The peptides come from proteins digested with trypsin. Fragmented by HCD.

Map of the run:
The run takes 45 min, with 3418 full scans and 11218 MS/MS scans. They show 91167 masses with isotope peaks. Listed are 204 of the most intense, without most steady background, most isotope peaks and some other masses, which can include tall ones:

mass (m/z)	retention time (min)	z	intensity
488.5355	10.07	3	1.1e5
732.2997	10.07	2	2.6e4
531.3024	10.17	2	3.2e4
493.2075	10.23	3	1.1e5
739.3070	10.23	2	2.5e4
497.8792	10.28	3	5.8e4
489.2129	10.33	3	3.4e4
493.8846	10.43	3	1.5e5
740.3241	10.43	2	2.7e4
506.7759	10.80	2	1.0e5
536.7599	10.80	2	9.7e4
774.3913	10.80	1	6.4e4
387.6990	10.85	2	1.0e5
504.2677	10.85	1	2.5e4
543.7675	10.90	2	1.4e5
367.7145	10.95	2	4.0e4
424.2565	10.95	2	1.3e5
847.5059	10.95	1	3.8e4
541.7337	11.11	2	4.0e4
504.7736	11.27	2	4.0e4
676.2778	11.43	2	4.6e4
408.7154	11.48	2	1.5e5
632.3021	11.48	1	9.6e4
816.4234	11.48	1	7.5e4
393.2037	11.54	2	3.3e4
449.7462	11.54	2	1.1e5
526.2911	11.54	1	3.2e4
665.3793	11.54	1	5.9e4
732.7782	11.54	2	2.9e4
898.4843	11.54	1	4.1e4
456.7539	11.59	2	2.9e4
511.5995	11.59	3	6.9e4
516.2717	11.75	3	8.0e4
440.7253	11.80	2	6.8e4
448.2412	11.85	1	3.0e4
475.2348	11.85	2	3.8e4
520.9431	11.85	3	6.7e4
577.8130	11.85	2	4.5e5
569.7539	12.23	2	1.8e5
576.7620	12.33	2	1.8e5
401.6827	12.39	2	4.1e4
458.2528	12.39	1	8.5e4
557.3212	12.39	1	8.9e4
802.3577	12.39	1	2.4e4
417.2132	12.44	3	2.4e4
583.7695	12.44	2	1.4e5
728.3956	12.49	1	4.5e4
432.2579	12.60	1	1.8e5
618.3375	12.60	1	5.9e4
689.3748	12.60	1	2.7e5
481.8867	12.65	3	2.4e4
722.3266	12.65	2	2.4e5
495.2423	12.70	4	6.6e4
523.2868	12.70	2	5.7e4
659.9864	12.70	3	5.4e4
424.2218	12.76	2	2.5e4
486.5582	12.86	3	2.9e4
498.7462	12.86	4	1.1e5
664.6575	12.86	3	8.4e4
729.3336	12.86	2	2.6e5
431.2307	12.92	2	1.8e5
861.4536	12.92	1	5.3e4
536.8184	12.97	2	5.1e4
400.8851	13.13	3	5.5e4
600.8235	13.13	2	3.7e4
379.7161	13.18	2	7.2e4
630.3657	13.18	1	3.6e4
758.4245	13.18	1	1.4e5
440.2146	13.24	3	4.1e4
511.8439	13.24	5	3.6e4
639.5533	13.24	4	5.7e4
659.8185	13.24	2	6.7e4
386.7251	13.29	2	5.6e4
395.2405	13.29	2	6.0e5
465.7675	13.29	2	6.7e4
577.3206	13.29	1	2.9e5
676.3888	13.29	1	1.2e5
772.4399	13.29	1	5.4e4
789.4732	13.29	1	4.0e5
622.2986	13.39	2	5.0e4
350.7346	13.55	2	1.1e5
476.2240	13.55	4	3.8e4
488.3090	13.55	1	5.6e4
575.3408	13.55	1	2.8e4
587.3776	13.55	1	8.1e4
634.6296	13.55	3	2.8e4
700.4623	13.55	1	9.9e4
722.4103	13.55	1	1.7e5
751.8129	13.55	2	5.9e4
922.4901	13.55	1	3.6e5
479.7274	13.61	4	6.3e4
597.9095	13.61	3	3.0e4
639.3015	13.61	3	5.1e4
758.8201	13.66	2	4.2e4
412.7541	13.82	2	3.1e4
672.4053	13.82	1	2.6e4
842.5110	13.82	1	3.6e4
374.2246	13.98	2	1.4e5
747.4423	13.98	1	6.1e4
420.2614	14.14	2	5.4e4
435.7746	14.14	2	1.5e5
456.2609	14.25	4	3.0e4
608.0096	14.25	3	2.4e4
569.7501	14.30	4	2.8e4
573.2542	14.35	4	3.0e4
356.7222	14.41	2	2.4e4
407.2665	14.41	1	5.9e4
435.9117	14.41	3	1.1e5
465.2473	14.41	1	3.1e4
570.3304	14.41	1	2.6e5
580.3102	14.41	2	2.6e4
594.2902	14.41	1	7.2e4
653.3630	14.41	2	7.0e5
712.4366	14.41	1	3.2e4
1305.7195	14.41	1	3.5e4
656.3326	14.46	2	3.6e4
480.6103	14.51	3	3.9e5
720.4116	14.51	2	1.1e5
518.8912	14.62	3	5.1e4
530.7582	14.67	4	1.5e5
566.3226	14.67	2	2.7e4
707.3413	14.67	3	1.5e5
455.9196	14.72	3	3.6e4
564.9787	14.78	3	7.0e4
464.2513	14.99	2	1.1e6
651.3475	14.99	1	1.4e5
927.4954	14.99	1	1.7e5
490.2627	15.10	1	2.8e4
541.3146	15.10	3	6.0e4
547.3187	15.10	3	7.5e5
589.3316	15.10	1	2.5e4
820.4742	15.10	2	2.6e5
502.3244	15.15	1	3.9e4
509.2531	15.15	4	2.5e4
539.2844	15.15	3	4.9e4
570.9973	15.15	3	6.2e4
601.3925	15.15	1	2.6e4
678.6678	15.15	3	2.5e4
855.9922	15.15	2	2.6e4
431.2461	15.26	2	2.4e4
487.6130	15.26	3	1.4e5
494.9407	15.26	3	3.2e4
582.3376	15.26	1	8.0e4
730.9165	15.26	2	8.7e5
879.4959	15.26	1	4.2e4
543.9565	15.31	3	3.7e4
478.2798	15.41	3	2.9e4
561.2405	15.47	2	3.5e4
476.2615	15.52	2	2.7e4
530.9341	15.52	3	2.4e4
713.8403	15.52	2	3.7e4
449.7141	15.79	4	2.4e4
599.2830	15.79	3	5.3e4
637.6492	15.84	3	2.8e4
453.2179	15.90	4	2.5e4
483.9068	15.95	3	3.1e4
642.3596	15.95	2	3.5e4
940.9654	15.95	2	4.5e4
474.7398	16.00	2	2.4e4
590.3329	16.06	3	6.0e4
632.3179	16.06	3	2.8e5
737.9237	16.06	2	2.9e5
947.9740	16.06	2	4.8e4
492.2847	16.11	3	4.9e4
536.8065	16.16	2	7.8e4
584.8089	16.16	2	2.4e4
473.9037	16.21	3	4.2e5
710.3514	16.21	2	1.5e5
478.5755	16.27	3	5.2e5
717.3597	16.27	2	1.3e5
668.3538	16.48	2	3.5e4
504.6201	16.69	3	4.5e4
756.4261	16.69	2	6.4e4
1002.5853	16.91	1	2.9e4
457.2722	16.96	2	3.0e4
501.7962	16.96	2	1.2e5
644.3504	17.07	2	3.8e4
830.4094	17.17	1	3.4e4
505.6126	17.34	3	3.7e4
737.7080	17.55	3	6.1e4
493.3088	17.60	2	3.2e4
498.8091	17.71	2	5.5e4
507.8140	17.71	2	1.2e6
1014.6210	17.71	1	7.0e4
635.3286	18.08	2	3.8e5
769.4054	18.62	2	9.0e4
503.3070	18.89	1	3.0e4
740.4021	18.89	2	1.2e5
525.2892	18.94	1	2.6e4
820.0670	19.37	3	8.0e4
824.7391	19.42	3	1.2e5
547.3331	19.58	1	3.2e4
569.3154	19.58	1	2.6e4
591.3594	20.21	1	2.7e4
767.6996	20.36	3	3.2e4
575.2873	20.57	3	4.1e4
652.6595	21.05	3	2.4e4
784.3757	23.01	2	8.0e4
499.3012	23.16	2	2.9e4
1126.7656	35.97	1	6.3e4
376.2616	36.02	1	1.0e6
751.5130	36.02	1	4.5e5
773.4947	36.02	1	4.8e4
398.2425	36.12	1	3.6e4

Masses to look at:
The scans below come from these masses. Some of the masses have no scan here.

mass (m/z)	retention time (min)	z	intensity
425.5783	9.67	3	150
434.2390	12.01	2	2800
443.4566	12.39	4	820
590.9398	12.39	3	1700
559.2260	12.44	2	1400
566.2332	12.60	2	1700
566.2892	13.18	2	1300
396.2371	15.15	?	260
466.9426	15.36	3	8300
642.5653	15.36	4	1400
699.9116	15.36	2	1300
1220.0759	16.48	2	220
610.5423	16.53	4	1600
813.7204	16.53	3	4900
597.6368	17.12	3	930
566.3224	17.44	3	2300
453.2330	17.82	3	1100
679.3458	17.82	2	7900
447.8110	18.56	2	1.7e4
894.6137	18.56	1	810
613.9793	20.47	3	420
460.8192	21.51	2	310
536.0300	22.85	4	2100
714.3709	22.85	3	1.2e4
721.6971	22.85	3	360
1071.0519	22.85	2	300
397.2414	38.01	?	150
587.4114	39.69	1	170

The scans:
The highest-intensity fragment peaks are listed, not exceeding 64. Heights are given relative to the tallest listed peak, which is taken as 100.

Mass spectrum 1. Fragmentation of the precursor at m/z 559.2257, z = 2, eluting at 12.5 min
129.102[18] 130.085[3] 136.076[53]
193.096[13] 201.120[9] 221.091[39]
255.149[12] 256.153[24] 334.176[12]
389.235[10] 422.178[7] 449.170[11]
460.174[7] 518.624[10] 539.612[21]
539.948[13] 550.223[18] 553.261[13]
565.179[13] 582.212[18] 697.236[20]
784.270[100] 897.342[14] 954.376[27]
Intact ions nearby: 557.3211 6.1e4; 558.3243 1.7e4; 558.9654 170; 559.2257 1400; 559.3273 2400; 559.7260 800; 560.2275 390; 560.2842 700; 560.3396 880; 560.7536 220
Marked peaks: 422.18 -> y3 +C[+57.0215]SR; 582.21 -> y4 +C[+57.0215]; 697.24 -> y5 +D; 784.27 -> y6 +S; 897.34 -> y7 +L; 954.38 -> y8 +G; 221.09 -> b2 +YG; 334.18 -> b3 +L; 565.18 -> y4-NH3; 193.10 -> a2; 550.22 -> precursor-H2O++; 136.08 -> Imm-Y
Proposed sequence: YGLSDC[+57.0215]C[+57.0215]SR (very strong)

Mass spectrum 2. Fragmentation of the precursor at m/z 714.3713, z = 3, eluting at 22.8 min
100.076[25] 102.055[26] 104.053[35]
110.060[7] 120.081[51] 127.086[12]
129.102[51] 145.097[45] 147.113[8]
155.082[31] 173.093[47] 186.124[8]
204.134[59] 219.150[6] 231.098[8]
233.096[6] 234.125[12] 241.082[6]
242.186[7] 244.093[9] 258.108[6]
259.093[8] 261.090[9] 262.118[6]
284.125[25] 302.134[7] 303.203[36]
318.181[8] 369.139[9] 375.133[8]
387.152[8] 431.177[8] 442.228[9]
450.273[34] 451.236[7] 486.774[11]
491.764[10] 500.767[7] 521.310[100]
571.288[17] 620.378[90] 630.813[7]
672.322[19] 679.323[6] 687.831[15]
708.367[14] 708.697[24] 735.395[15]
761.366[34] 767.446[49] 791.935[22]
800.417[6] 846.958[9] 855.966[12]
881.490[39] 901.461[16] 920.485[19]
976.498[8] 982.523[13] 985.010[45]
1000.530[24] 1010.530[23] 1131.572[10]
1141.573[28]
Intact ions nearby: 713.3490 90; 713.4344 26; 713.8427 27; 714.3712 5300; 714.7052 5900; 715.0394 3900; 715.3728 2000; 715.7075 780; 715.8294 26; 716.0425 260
Marked peaks: 147.11 -> y1 +K; 204.13 -> y2 +G; 303.20 -> y3 +V; 450.27 -> y4 +F; 521.31 -> y5 +A; 620.38 -> y6 +V; 767.45 -> y7 +F; 881.49 -> y8 +N; 1010.53 -> y9 +E; 1141.57 -> y10 +M; 571.29 -> y10++; 735.40 -> y13++ +KTV; 791.94 -> y14++ +L; 855.97 -> y15++ +Q; 920.49 -> y16++ +E; 985.01 -> y17++ +E; 173.09 -> b2 +AT; 302.13 -> b3 +E; 431.18 -> b4 +E; 672.32 -> b6 +QL; 800.42 -> b7 +K; 901.46 -> b8 +T; 451.24 -> b8++; 1000.53 -> b9 +V; 500.77 -> b9++; 1131.57 -> b10 +M; 630.81 -> b11++ +E; 687.83 -> b12++ +N; 761.37 -> b13++ +F; 129.10 -> y1-H2O; 186.12 -> y2-H2O; 846.96 -> y15-H2O++; 976.50 -> y17-NH3++; 155.08 -> b2-H2O; 284.13 -> b3-H2O; 442.23 -> b8-H2O++; 982.52 -> b9-H2O; 491.76 -> b9-H2O++; 679.32 -> b12-NH3++; 145.10 -> a2; 708.37 -> precursor-H2O+++; 708.70 -> precursor-NH3+++; 231.10 -> int TE; 233.10 -> int ME-CO; 234.13 -> int NF-CO; 241.08 -> int EE-H2O; 242.19 -> int LK; 244.09 -> int EN; 258.11 -> int EQ; 259.09 -> int EE; 261.09 -> int ME; 262.12 -> int NF; 318.18 -> int FVA; 369.14 -> int EEQ-H2O; 375.13 -> int MEN; 387.15 -> int EEQ; 102.06 -> Imm-E; 104.05 -> Imm-M; 120.08 -> Imm-F
Proposed sequence: ATEEQLKTVMENFVAFVGK (very strong)

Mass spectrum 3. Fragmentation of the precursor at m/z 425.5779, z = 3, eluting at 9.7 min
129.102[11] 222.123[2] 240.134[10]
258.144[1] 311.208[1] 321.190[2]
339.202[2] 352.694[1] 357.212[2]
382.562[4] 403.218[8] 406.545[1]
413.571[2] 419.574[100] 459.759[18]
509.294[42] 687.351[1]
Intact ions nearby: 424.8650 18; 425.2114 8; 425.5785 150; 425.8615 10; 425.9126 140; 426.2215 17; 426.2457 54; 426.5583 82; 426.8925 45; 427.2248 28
Marked peaks: 352.69 -> y6++; 403.22 -> y7++ +T; 459.76 -> y8++ +L; 509.29 -> y9++ +V; 382.56 -> y10+++ +K; 258.14 -> b2 +EK; 357.21 -> b3 +V; 687.35 -> y6-NH3; 240.13 -> b2-H2O; 339.20 -> b3-H2O; 419.57 -> precursor-H2O+++
Proposed sequence: EKVLTSSARQR (strong)

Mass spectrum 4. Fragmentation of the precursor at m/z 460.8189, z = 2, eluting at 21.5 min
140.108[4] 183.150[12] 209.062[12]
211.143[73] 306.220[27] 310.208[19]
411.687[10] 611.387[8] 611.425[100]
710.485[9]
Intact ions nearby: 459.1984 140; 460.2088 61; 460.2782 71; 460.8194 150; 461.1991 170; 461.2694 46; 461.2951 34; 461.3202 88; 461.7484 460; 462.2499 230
Marked peaks: 611.43 -> y5; 306.22 -> y5++; 710.49 -> y6 +V; 140.11 -> b1 +[+26.0157]-L; 211.14 -> b2 +A; 310.21 -> b3 +V; 183.15 -> a2
Proposed sequence: [+26.0157]-LAVPIILR (weak)

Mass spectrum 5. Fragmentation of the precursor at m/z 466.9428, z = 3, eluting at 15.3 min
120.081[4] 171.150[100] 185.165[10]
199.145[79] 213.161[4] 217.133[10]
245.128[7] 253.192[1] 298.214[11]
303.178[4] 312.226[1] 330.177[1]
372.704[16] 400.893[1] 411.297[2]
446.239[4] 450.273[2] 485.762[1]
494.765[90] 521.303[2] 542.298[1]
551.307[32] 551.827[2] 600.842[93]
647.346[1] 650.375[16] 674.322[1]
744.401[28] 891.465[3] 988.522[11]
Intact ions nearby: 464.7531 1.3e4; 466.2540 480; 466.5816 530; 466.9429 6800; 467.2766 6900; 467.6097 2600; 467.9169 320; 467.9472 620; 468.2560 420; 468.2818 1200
Marked peaks: 303.18 -> y2 +QR; 647.35 -> y5 +SKE; 744.40 -> y6 +P; 372.70 -> y6++; 891.47 -> y7 +F; 446.24 -> y7++; 988.52 -> y8 +P; 494.77 -> y8++; 551.31 -> y9++ +L; 600.84 -> y10++ +V; 650.38 -> y11++ +V; 199.15 -> b2 +VV; 298.21 -> b3 +V; 411.30 -> b4 +L; 485.76 -> y8-H2O++; 171.15 -> a2; 185.17 -> int VL-CO; 213.16 -> int VL; 217.13 -> int PF-CO; 245.13 -> int PF; 312.23 -> int VVL; 120.08 -> Imm-F
Proposed sequence: VVVLPFPSKEQR (very strong)

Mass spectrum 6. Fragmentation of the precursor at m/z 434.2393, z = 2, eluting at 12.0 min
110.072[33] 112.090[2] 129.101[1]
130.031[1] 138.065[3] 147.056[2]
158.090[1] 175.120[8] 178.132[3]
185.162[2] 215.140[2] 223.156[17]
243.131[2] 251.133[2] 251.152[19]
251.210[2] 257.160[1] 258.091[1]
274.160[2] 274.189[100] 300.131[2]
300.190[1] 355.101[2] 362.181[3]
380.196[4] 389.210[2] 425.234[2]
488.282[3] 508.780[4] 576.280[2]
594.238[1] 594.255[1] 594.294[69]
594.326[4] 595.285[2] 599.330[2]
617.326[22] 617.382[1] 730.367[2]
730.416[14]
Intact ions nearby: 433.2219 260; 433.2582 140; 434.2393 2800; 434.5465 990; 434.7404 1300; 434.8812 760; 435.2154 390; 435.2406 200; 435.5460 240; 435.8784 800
Marked peaks: 175.12 -> y1 +R; 274.19 -> y2 +V; 389.21 -> y3 +D; 488.28 -> y4 +V; 617.33 -> y5 +E; 730.42 -> y6 +L; 251.15 -> b2 +HL; 380.20 -> b3 +E; 594.29 -> b5 +VD; 158.09 -> y1-NH3; 257.16 -> y2-NH3; 362.18 -> b3-H2O; 576.28 -> b5-H2O; 223.16 -> a2; 425.23 -> precursor-H2O++; 110.07 -> Imm-H
Proposed sequence: HLEVDVR (very strong)

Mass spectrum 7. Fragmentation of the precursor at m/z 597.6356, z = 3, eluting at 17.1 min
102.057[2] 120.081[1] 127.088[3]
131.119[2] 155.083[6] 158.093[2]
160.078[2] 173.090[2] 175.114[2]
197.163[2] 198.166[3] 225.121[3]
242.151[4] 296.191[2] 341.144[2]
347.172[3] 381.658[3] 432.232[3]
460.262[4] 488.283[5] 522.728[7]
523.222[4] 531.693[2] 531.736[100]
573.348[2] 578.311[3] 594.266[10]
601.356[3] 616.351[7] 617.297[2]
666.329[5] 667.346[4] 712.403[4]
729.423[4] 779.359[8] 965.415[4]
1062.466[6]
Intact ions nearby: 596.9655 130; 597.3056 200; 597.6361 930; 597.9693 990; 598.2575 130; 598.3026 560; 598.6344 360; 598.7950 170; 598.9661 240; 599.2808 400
Marked peaks: 594.27 -> y5; 779.36 -> y7 +GQ; 965.42 -> y9 +GE; 1062.47 -> y10 +P; 531.74 -> y10++; 666.33 -> y13++ +LGV; 242.15 -> b2 +LQ; 460.26 -> b4 +AF; 573.35 -> b5 +L; 729.42 -> b7 +GV; 381.66 -> y7-NH3++; 522.73 -> y10-H2O++; 523.22 -> y10-NH3++; 225.12 -> b2-NH3; 712.40 -> b7-NH3; 127.09 -> int PG-CO; 155.08 -> int PG; 347.17 -> int QAF; 120.08 -> Imm-F
Proposed sequence: LQAFLGVPGEGQGC[+57.0215]TSR[+14.0157] (very weak)

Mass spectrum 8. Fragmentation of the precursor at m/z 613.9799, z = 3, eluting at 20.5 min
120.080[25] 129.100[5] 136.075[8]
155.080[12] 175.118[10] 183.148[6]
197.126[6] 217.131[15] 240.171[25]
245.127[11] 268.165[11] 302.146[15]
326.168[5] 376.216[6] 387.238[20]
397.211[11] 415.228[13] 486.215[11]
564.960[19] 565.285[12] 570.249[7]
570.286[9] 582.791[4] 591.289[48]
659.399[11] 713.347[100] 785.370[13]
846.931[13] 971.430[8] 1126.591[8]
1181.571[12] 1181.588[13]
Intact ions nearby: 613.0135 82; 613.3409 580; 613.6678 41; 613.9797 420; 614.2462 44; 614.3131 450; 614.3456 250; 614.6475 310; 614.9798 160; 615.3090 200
Marked peaks: 175.12 -> y1 +R; 486.22 -> y3 +C[+71.0371]H; 785.37 -> y6 +AVE; 971.43 -> y8 +DA; 1181.57 -> y10 +PL; 591.29 -> y10++; 713.35 -> y12++ +PF; 846.93 -> y15++ +PGI; 245.13 -> b2 +FP; 302.15 -> b3 +G; 415.23 -> b4 +I; 1126.59 -> b11; 217.13 -> a2; 387.24 -> a4; 155.08 -> int PG; 268.17 -> int PGI; 326.17 -> int PLD; 570.29 -> int PFPLD; 120.08 -> Imm-F
Proposed sequence: FPGIPFPLDAAVEC[+71.0371]HR (moderate)

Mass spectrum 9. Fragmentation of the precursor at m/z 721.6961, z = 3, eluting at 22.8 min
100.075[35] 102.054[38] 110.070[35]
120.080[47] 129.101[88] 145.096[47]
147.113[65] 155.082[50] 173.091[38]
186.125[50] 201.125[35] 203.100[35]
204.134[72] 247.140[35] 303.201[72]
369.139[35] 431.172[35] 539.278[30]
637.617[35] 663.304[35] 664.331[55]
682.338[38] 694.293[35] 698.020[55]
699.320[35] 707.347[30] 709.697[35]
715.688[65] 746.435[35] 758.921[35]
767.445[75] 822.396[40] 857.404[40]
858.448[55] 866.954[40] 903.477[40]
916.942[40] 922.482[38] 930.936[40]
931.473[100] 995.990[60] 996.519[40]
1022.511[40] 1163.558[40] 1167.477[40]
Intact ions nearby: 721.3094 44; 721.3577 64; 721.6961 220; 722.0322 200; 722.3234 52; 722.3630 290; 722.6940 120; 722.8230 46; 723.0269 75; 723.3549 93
Against scan 2, the neutral mass is about 21.97 Da heavier. The peaks in common include that scan's b2, b4, y1, y2, y3 and y7. Shifted by that mass, divided by the ion's charge: that scan's y10 to 1163.56, y15++ to 866.95, y16++ to 931.47, y17++ to 995.99.
Marked peaks: 147.11 -> y1 +K; 204.13 -> y2 +G; 303.20 -> y3 +V; 767.45 -> y7; 1163.56 -> y10 +ME[+21.9819]N; 682.34 -> y12++ +TV; 866.95 -> y15++ +QLK; 931.47 -> y16++ +E; 995.99 -> y17++ +E; 664.33 -> y17+++; 698.02 -> y18+++ +T; 173.09 -> b2 +AT; 431.17 -> b4 +EE; 857.40 -> b15++; 930.94 -> b16++ +F; 129.10 -> y1-H2O; 186.13 -> y2-H2O; 858.45 -> y15-NH3++; 922.48 -> y16-H2O++; 155.08 -> b2-H2O; 145.10 -> a2; 715.69 -> precursor-H2O+++; 102.05 -> Imm-E; 120.08 -> Imm-F
Proposed sequence: ATEEQLKTVMENFVAFVGK, carrying a sodium ion in place of a proton (+21.982 Da) at an undetermined site (strong)

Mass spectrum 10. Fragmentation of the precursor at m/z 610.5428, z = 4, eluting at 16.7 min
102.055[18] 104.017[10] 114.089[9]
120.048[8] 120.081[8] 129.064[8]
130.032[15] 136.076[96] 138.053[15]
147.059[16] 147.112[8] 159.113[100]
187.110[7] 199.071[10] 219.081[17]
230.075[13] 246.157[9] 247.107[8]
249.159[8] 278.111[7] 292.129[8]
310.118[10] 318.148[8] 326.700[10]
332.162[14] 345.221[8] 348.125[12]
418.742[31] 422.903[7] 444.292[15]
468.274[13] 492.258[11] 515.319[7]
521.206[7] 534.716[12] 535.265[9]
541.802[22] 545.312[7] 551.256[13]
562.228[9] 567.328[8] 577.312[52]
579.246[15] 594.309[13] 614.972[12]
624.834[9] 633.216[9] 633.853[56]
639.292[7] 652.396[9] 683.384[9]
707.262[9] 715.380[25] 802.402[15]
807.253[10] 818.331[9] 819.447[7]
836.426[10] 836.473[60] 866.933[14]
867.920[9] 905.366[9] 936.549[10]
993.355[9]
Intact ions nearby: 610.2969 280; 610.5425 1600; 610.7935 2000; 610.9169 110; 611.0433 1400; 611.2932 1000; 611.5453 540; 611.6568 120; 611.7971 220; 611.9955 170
Marked peaks: 246.16 -> y2 +AR; 345.22 -> y3 +V; 444.29 -> y4 +V; 652.40 -> y6 +HA; 326.70 -> y6++; 836.47 -> y8 +PS; 418.74 -> y8++; 468.27 -> y9++ +V; 541.80 -> y10++ +M[+15.9949]; 577.31 -> y11++ +A; 633.85 -> y12++ +L; 422.90 -> y12+++; 715.38 -> y13++ +Y; 802.40 -> y14++ +C[+71.0371]; 535.27 -> y14+++; 866.93 -> y15++ +E; 187.11 -> b2 +SV; 579.25 -> b5 +DNY; 819.45 -> y8-NH3; 545.31 -> y11-CH4SO++; 683.38 -> y13-CH4SO++; 818.33 -> b7-H2O; 993.36 -> b8-NH3; 159.11 -> a2; 219.08 -> int AM[+15.9949]; 292.13 -> int YQ; 318.15 -> int AM[+15.9949]V; 332.16 -> int LAM[+15.9949]; 492.26 -> int PSHAV; 102.06 -> Imm-E; 136.08 -> Imm-Y
Proposed sequence: SVDNYQEC[+71.0371]YLAM[+15.9949]VPSHAVVAR (strong)

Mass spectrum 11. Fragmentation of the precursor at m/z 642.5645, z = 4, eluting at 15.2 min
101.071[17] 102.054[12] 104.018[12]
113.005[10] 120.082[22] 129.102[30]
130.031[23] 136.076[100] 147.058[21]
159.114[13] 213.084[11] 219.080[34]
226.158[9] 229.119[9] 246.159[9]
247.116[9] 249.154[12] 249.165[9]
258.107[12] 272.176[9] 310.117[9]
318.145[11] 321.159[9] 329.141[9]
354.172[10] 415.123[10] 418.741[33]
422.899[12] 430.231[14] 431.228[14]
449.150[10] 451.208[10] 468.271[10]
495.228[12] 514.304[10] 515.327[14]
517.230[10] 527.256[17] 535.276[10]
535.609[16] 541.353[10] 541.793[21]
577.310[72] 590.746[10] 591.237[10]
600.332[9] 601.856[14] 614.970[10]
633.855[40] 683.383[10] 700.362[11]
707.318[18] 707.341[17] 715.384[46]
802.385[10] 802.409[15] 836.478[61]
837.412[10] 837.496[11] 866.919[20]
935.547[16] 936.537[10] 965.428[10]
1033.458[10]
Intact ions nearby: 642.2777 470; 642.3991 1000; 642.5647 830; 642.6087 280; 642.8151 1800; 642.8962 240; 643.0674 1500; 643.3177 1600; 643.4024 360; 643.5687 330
Compared with scan 10, the neutral mass is about 128.09 Da heavier. Shared peaks include scan 10's y10++, y11++, y12++, y12+++, y13++, y14++, y14+++ and y15++. Shifted by that mass: scan 10's b5 to 707.34 (b6 here).
Marked peaks: 246.16 -> y2 +AR; 515.33 -> y5 +AVV; 836.48 -> y8 +PSH; 418.74 -> y8++; 935.55 -> y9 +V; 468.27 -> y9++; 541.79 -> y10++ +M[+15.9949]; 577.31 -> y11++ +A; 633.86 -> y12++ +L; 422.90 -> y12+++; 715.38 -> y13++ +Y; 802.41 -> y14++ +C[+71.0371]; 535.28 -> y14+++; 866.92 -> y15++ +E; 430.23 -> b4; 707.34 -> b6 +NY; 354.17 -> b6++; 601.86 -> y12-CH4SO++; 683.38 -> y13-CH4SO++; 527.26 -> b5-NH3; 219.08 -> int AM[+15.9949]; 258.11 -> int QE; 495.23 -> int YLAM[+15.9949]; 101.07 -> Imm-Q; 102.05 -> Imm-E; 136.08 -> Imm-Y; 535.61 -> y14+++ iso1
Proposed sequence: KSVDNYQEC[+71.0371]YLAM[+15.9949]VPSHAVVAR (strong)

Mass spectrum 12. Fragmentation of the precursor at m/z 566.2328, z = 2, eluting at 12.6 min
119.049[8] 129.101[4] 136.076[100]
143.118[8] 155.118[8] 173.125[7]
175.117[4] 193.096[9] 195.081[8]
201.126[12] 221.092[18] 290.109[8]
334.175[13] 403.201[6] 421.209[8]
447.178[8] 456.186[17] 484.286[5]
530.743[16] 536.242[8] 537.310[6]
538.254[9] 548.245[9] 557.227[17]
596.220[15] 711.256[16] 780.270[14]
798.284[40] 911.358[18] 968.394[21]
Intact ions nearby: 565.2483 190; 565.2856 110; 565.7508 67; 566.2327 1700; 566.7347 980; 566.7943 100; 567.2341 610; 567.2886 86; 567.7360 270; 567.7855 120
Against scan 1, this peptide measures about 14.01 Da heavier. Recurring here: that scan's b2 and b3. Shifted by that mass: scan 1's y4 to 596.22, y5 to 711.26, y6 to 798.28, y7 to 911.36, y8 to 968.39.
Marked peaks: 175.12 -> y1 +R; 596.22 -> y4 +C[+71.0371]C[+57.0215]S; 711.26 -> y5 +D; 798.28 -> y6 +S; 911.36 -> y7 +L; 456.19 -> y7++; 968.39 -> y8 +G; 221.09 -> b2 +YG; 334.18 -> b3 +L; 421.21 -> b4 +S; 536.24 -> b5 +D; 290.11 -> y4-NH3++; 780.27 -> y6-H2O; 447.18 -> y7-H2O++; 403.20 -> b4-H2O; 193.10 -> a2; 557.23 -> precursor-H2O++; 136.08 -> Imm-Y
Proposed sequence: YGLSDC[+71.0371]C[+57.0215]SR (moderate)

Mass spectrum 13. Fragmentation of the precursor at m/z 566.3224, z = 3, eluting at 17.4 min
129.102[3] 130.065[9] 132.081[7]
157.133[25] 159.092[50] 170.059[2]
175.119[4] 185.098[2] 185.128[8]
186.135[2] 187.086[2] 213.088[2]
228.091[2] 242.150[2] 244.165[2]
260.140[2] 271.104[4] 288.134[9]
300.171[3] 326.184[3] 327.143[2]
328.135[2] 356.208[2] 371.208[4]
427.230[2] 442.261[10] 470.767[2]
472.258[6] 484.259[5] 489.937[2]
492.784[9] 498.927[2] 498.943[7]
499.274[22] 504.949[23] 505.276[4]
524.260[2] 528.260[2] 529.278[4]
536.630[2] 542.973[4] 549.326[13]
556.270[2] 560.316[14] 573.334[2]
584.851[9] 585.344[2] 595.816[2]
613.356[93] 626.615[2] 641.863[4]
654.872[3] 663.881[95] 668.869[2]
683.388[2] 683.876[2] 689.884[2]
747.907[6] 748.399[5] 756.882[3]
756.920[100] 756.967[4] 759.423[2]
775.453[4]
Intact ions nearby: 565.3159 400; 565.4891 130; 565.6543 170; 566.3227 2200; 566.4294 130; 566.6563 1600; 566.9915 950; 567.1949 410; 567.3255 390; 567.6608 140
Marked peaks: 175.12 -> y1 +R; 573.33 -> y5; 442.26 -> y8++ +PGR; 492.78 -> y9++ +T; 549.33 -> y10++ +L; 584.85 -> y11++ +A; 613.36 -> y12++ +G; 663.88 -> y13++ +T; 756.92 -> y14++ +W; 504.95 -> y14+++; 185.13 -> b2 +AL; 371.21 -> b3 +W; 472.26 -> b4 +T; 529.28 -> b5 +G; 654.87 -> y13-H2O++; 747.91 -> y14-H2O++; 748.40 -> y14-NH3++; 157.13 -> a2; 560.32 -> precursor-H2O+++; 242.15 -> int GAL; 260.14 -> int WT-CO; 288.13 -> int WT; 300.17 -> int LW; 159.09 -> Imm-W
Proposed sequence: ALWTGALTPGRDAVLR (very strong)

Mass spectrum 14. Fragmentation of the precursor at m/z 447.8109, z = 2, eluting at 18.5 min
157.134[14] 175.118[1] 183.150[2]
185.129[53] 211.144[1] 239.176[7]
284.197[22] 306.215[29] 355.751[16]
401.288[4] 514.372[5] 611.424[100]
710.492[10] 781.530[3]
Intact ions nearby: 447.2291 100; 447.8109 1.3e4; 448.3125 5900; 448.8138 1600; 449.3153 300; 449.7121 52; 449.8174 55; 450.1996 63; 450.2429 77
Marked peaks: 175.12 -> y1 +R; 401.29 -> y3 +IL; 514.37 -> y4 +I; 611.42 -> y5 +P; 306.22 -> y5++; 710.49 -> y6 +V; 355.75 -> y6++; 781.53 -> y7 +A; 185.13 -> b2 +LA; 284.20 -> b3 +V; 157.13 -> a2; 183.15 -> int PI-CO; 211.14 -> int PI
Proposed sequence: LAVPIILR (very strong)

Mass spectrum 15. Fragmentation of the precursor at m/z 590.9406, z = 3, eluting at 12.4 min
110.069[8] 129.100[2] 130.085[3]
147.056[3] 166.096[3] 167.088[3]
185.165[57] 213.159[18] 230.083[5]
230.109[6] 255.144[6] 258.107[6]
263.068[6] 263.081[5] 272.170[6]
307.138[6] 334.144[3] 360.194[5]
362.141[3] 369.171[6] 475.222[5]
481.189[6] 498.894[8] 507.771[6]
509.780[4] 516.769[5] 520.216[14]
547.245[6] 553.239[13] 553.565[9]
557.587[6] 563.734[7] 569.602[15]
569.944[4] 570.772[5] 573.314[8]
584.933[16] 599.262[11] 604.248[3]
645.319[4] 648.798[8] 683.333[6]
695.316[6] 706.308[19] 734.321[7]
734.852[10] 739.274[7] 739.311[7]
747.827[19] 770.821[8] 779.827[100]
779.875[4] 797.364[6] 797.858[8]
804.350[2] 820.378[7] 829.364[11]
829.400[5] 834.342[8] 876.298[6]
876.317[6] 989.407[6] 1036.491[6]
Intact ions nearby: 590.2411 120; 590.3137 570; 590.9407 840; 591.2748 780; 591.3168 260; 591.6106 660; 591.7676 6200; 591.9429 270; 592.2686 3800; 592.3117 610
Marked peaks: 307.14 -> y2 +C[+57.0215]K; 481.19 -> y3 +C[+71.0371]; 739.27 -> y5 +EE; 876.32 -> y6 +H; 989.41 -> y7 +I; 563.73 -> y8++ +H; 599.26 -> y9++ +A; 648.80 -> y10++ +V; 706.31 -> y11++ +D; 779.83 -> y12++ +M[+15.9949]; 520.22 -> y12+++; 829.36 -> y13++ +V; 553.24 -> y13+++; 213.16 -> b2 +LV; 360.19 -> b3 +M[+15.9949]; 475.22 -> b4 +D; 645.32 -> b6 +VA; 516.77 -> b9++ +HIH; 130.09 -> y1-NH3; 747.83 -> y12-CH4SO++; 770.82 -> y12-H2O++; 797.36 -> y13-CH4SO++; 507.77 -> b9-H2O++; 185.17 -> a2; 569.60 -> precursor-CH4SO+++; 584.93 -> precursor-H2O+++; 263.07 -> int M[+15.9949]D; 110.07 -> Imm-H
Proposed sequence: LVM[+15.9949]DVAHIHEEC[+71.0371]C[+57.0215]K (strong)

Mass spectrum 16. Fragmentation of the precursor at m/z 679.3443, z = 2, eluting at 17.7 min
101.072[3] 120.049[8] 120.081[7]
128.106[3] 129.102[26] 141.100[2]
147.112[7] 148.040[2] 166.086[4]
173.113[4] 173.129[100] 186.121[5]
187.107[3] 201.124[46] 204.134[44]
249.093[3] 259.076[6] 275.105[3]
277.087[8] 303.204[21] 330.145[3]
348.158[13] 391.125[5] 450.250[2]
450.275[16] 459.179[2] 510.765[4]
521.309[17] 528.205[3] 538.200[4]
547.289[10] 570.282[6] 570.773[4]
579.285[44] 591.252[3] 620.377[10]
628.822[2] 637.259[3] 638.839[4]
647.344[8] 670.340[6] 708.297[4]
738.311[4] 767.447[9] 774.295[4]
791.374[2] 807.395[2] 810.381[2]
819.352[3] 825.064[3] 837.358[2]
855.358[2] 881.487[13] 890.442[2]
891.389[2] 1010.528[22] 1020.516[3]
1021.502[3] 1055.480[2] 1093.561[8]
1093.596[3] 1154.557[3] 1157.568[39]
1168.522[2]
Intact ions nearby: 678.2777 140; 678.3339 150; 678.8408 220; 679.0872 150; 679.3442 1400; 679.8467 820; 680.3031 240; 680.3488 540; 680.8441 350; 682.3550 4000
Against scan 2, this peptide measures about 783.42 Da lighter. Shared peaks include scan 2's y2, y3, y4, y5, y6, y7, y8 and y9. Moved by the same mass: that scan's b10 to 348.16 (b3 here).
Marked peaks: 147.11 -> y1 +K; 204.13 -> y2 +G; 303.20 -> y3 +V; 450.28 -> y4 +F; 521.31 -> y5 +A; 620.38 -> y6 +V; 767.45 -> y7 +F; 881.49 -> y8 +N; 1010.53 -> y9 +E; 1157.57 -> y10 +M[+15.9949]; 579.29 -> y10++; 628.82 -> y11++ +V; 201.12 -> b2 +TV; 348.16 -> b3 +M[+15.9949]; 591.25 -> b5 +EN; 738.31 -> b6 +F; 1055.48 -> b9 +VAF; 1154.56 -> b10 +V; 129.10 -> y1-H2O; 187.11 -> y2-NH3; 1093.56 -> y10-CH4SO; 547.29 -> y10-CH4SO++; 570.28 -> y10-H2O++; 570.77 -> y10-NH3++; 330.15 -> b3-H2O; 891.39 -> b8-NH3; 173.13 -> a2; 647.34 -> precursor-CH4SO++; 670.34 -> precursor-H2O++; 249.09 -> int M[+15.9949]E-CO; 259.08 -> int M[+15.9949]E-H2O; 277.09 -> int M[+15.9949]E; 538.20 -> int M[+15.9949]ENF; 120.08 -> Imm-F
Proposed sequence: TVM[+15.9949]ENFVAFVGK (very strong)

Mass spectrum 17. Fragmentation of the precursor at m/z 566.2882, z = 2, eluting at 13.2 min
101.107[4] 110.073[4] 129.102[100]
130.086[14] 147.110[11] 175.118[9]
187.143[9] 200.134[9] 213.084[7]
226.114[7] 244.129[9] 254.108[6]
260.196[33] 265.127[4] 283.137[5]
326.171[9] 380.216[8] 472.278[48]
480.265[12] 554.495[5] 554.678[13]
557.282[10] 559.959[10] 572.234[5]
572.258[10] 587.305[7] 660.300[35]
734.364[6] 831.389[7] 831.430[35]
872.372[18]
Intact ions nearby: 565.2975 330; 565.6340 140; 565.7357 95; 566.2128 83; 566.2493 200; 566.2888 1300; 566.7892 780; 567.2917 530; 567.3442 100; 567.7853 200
Marked peaks: 147.11 -> y1 +K; 260.20 -> y2 +L; 472.28 -> y4 +PD; 587.31 -> y5 +D; 734.36 -> y6 +F; 831.43 -> y7 +P; 480.27 -> y8++ +K; 660.30 -> b6; 872.37 -> b8 +PD; 129.10 -> y1-H2O; 130.09 -> y1-NH3; 283.14 -> b3-H2O; 557.28 -> precursor-H2O++; 244.13 -> int DK; 326.17 -> int PDL; 572.23 -> int PFDPD; 101.11 -> Imm-K
Proposed sequence: GDKPFDPDLK (very strong)

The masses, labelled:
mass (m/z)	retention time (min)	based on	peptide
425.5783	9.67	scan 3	EKVLTSSARQR
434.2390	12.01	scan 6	HLEVDVR
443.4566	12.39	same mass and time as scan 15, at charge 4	LVM[+15.9949]DVAHIHEEC[+71.0371]C[+57.0215]K
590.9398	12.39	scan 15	LVM[+15.9949]DVAHIHEEC[+71.0371]C[+57.0215]K
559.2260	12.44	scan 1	YGLSDC[+57.0215]C[+57.0215]SR
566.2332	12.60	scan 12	YGLSDC[+71.0371]C[+57.0215]SR (uncertain)
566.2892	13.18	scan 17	GDKPFDPDLK
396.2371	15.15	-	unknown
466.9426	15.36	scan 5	VVVLPFPSKEQR
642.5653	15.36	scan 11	KSVDNYQEC[+71.0371]YLAM[+15.9949]VPSHAVVAR
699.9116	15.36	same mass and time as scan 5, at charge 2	VVVLPFPSKEQR
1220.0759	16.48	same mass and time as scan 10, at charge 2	SVDNYQEC[+71.0371]YLAM[+15.9949]VPSHAVVAR
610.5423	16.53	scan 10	SVDNYQEC[+71.0371]YLAM[+15.9949]VPSHAVVAR
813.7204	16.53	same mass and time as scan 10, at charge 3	SVDNYQEC[+71.0371]YLAM[+15.9949]VPSHAVVAR
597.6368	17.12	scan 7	LQAFLGVPGEGQGC[+57.0215]TSR[+14.0157] (only a guess)
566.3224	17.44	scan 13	ALWTGALTPGRDAVLR
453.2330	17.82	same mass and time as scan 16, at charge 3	TVM[+15.9949]ENFVAFVGK
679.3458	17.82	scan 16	TVM[+15.9949]ENFVAFVGK
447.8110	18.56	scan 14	LAVPIILR
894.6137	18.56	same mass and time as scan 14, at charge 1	LAVPIILR
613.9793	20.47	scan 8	FPGIPFPLDAAVEC[+71.0371]HR (uncertain)
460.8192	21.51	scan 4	[+26.0157]-LAVPIILR (only a guess)
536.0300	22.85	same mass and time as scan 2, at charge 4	ATEEQLKTVMENFVAFVGK
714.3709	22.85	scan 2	ATEEQLKTVMENFVAFVGK
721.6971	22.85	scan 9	ATEEQLKTVMENFVAFVGK with a sodium ion in place of a proton (+21.982 Da); the site is not settled
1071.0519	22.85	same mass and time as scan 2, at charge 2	ATEEQLKTVMENFVAFVGK
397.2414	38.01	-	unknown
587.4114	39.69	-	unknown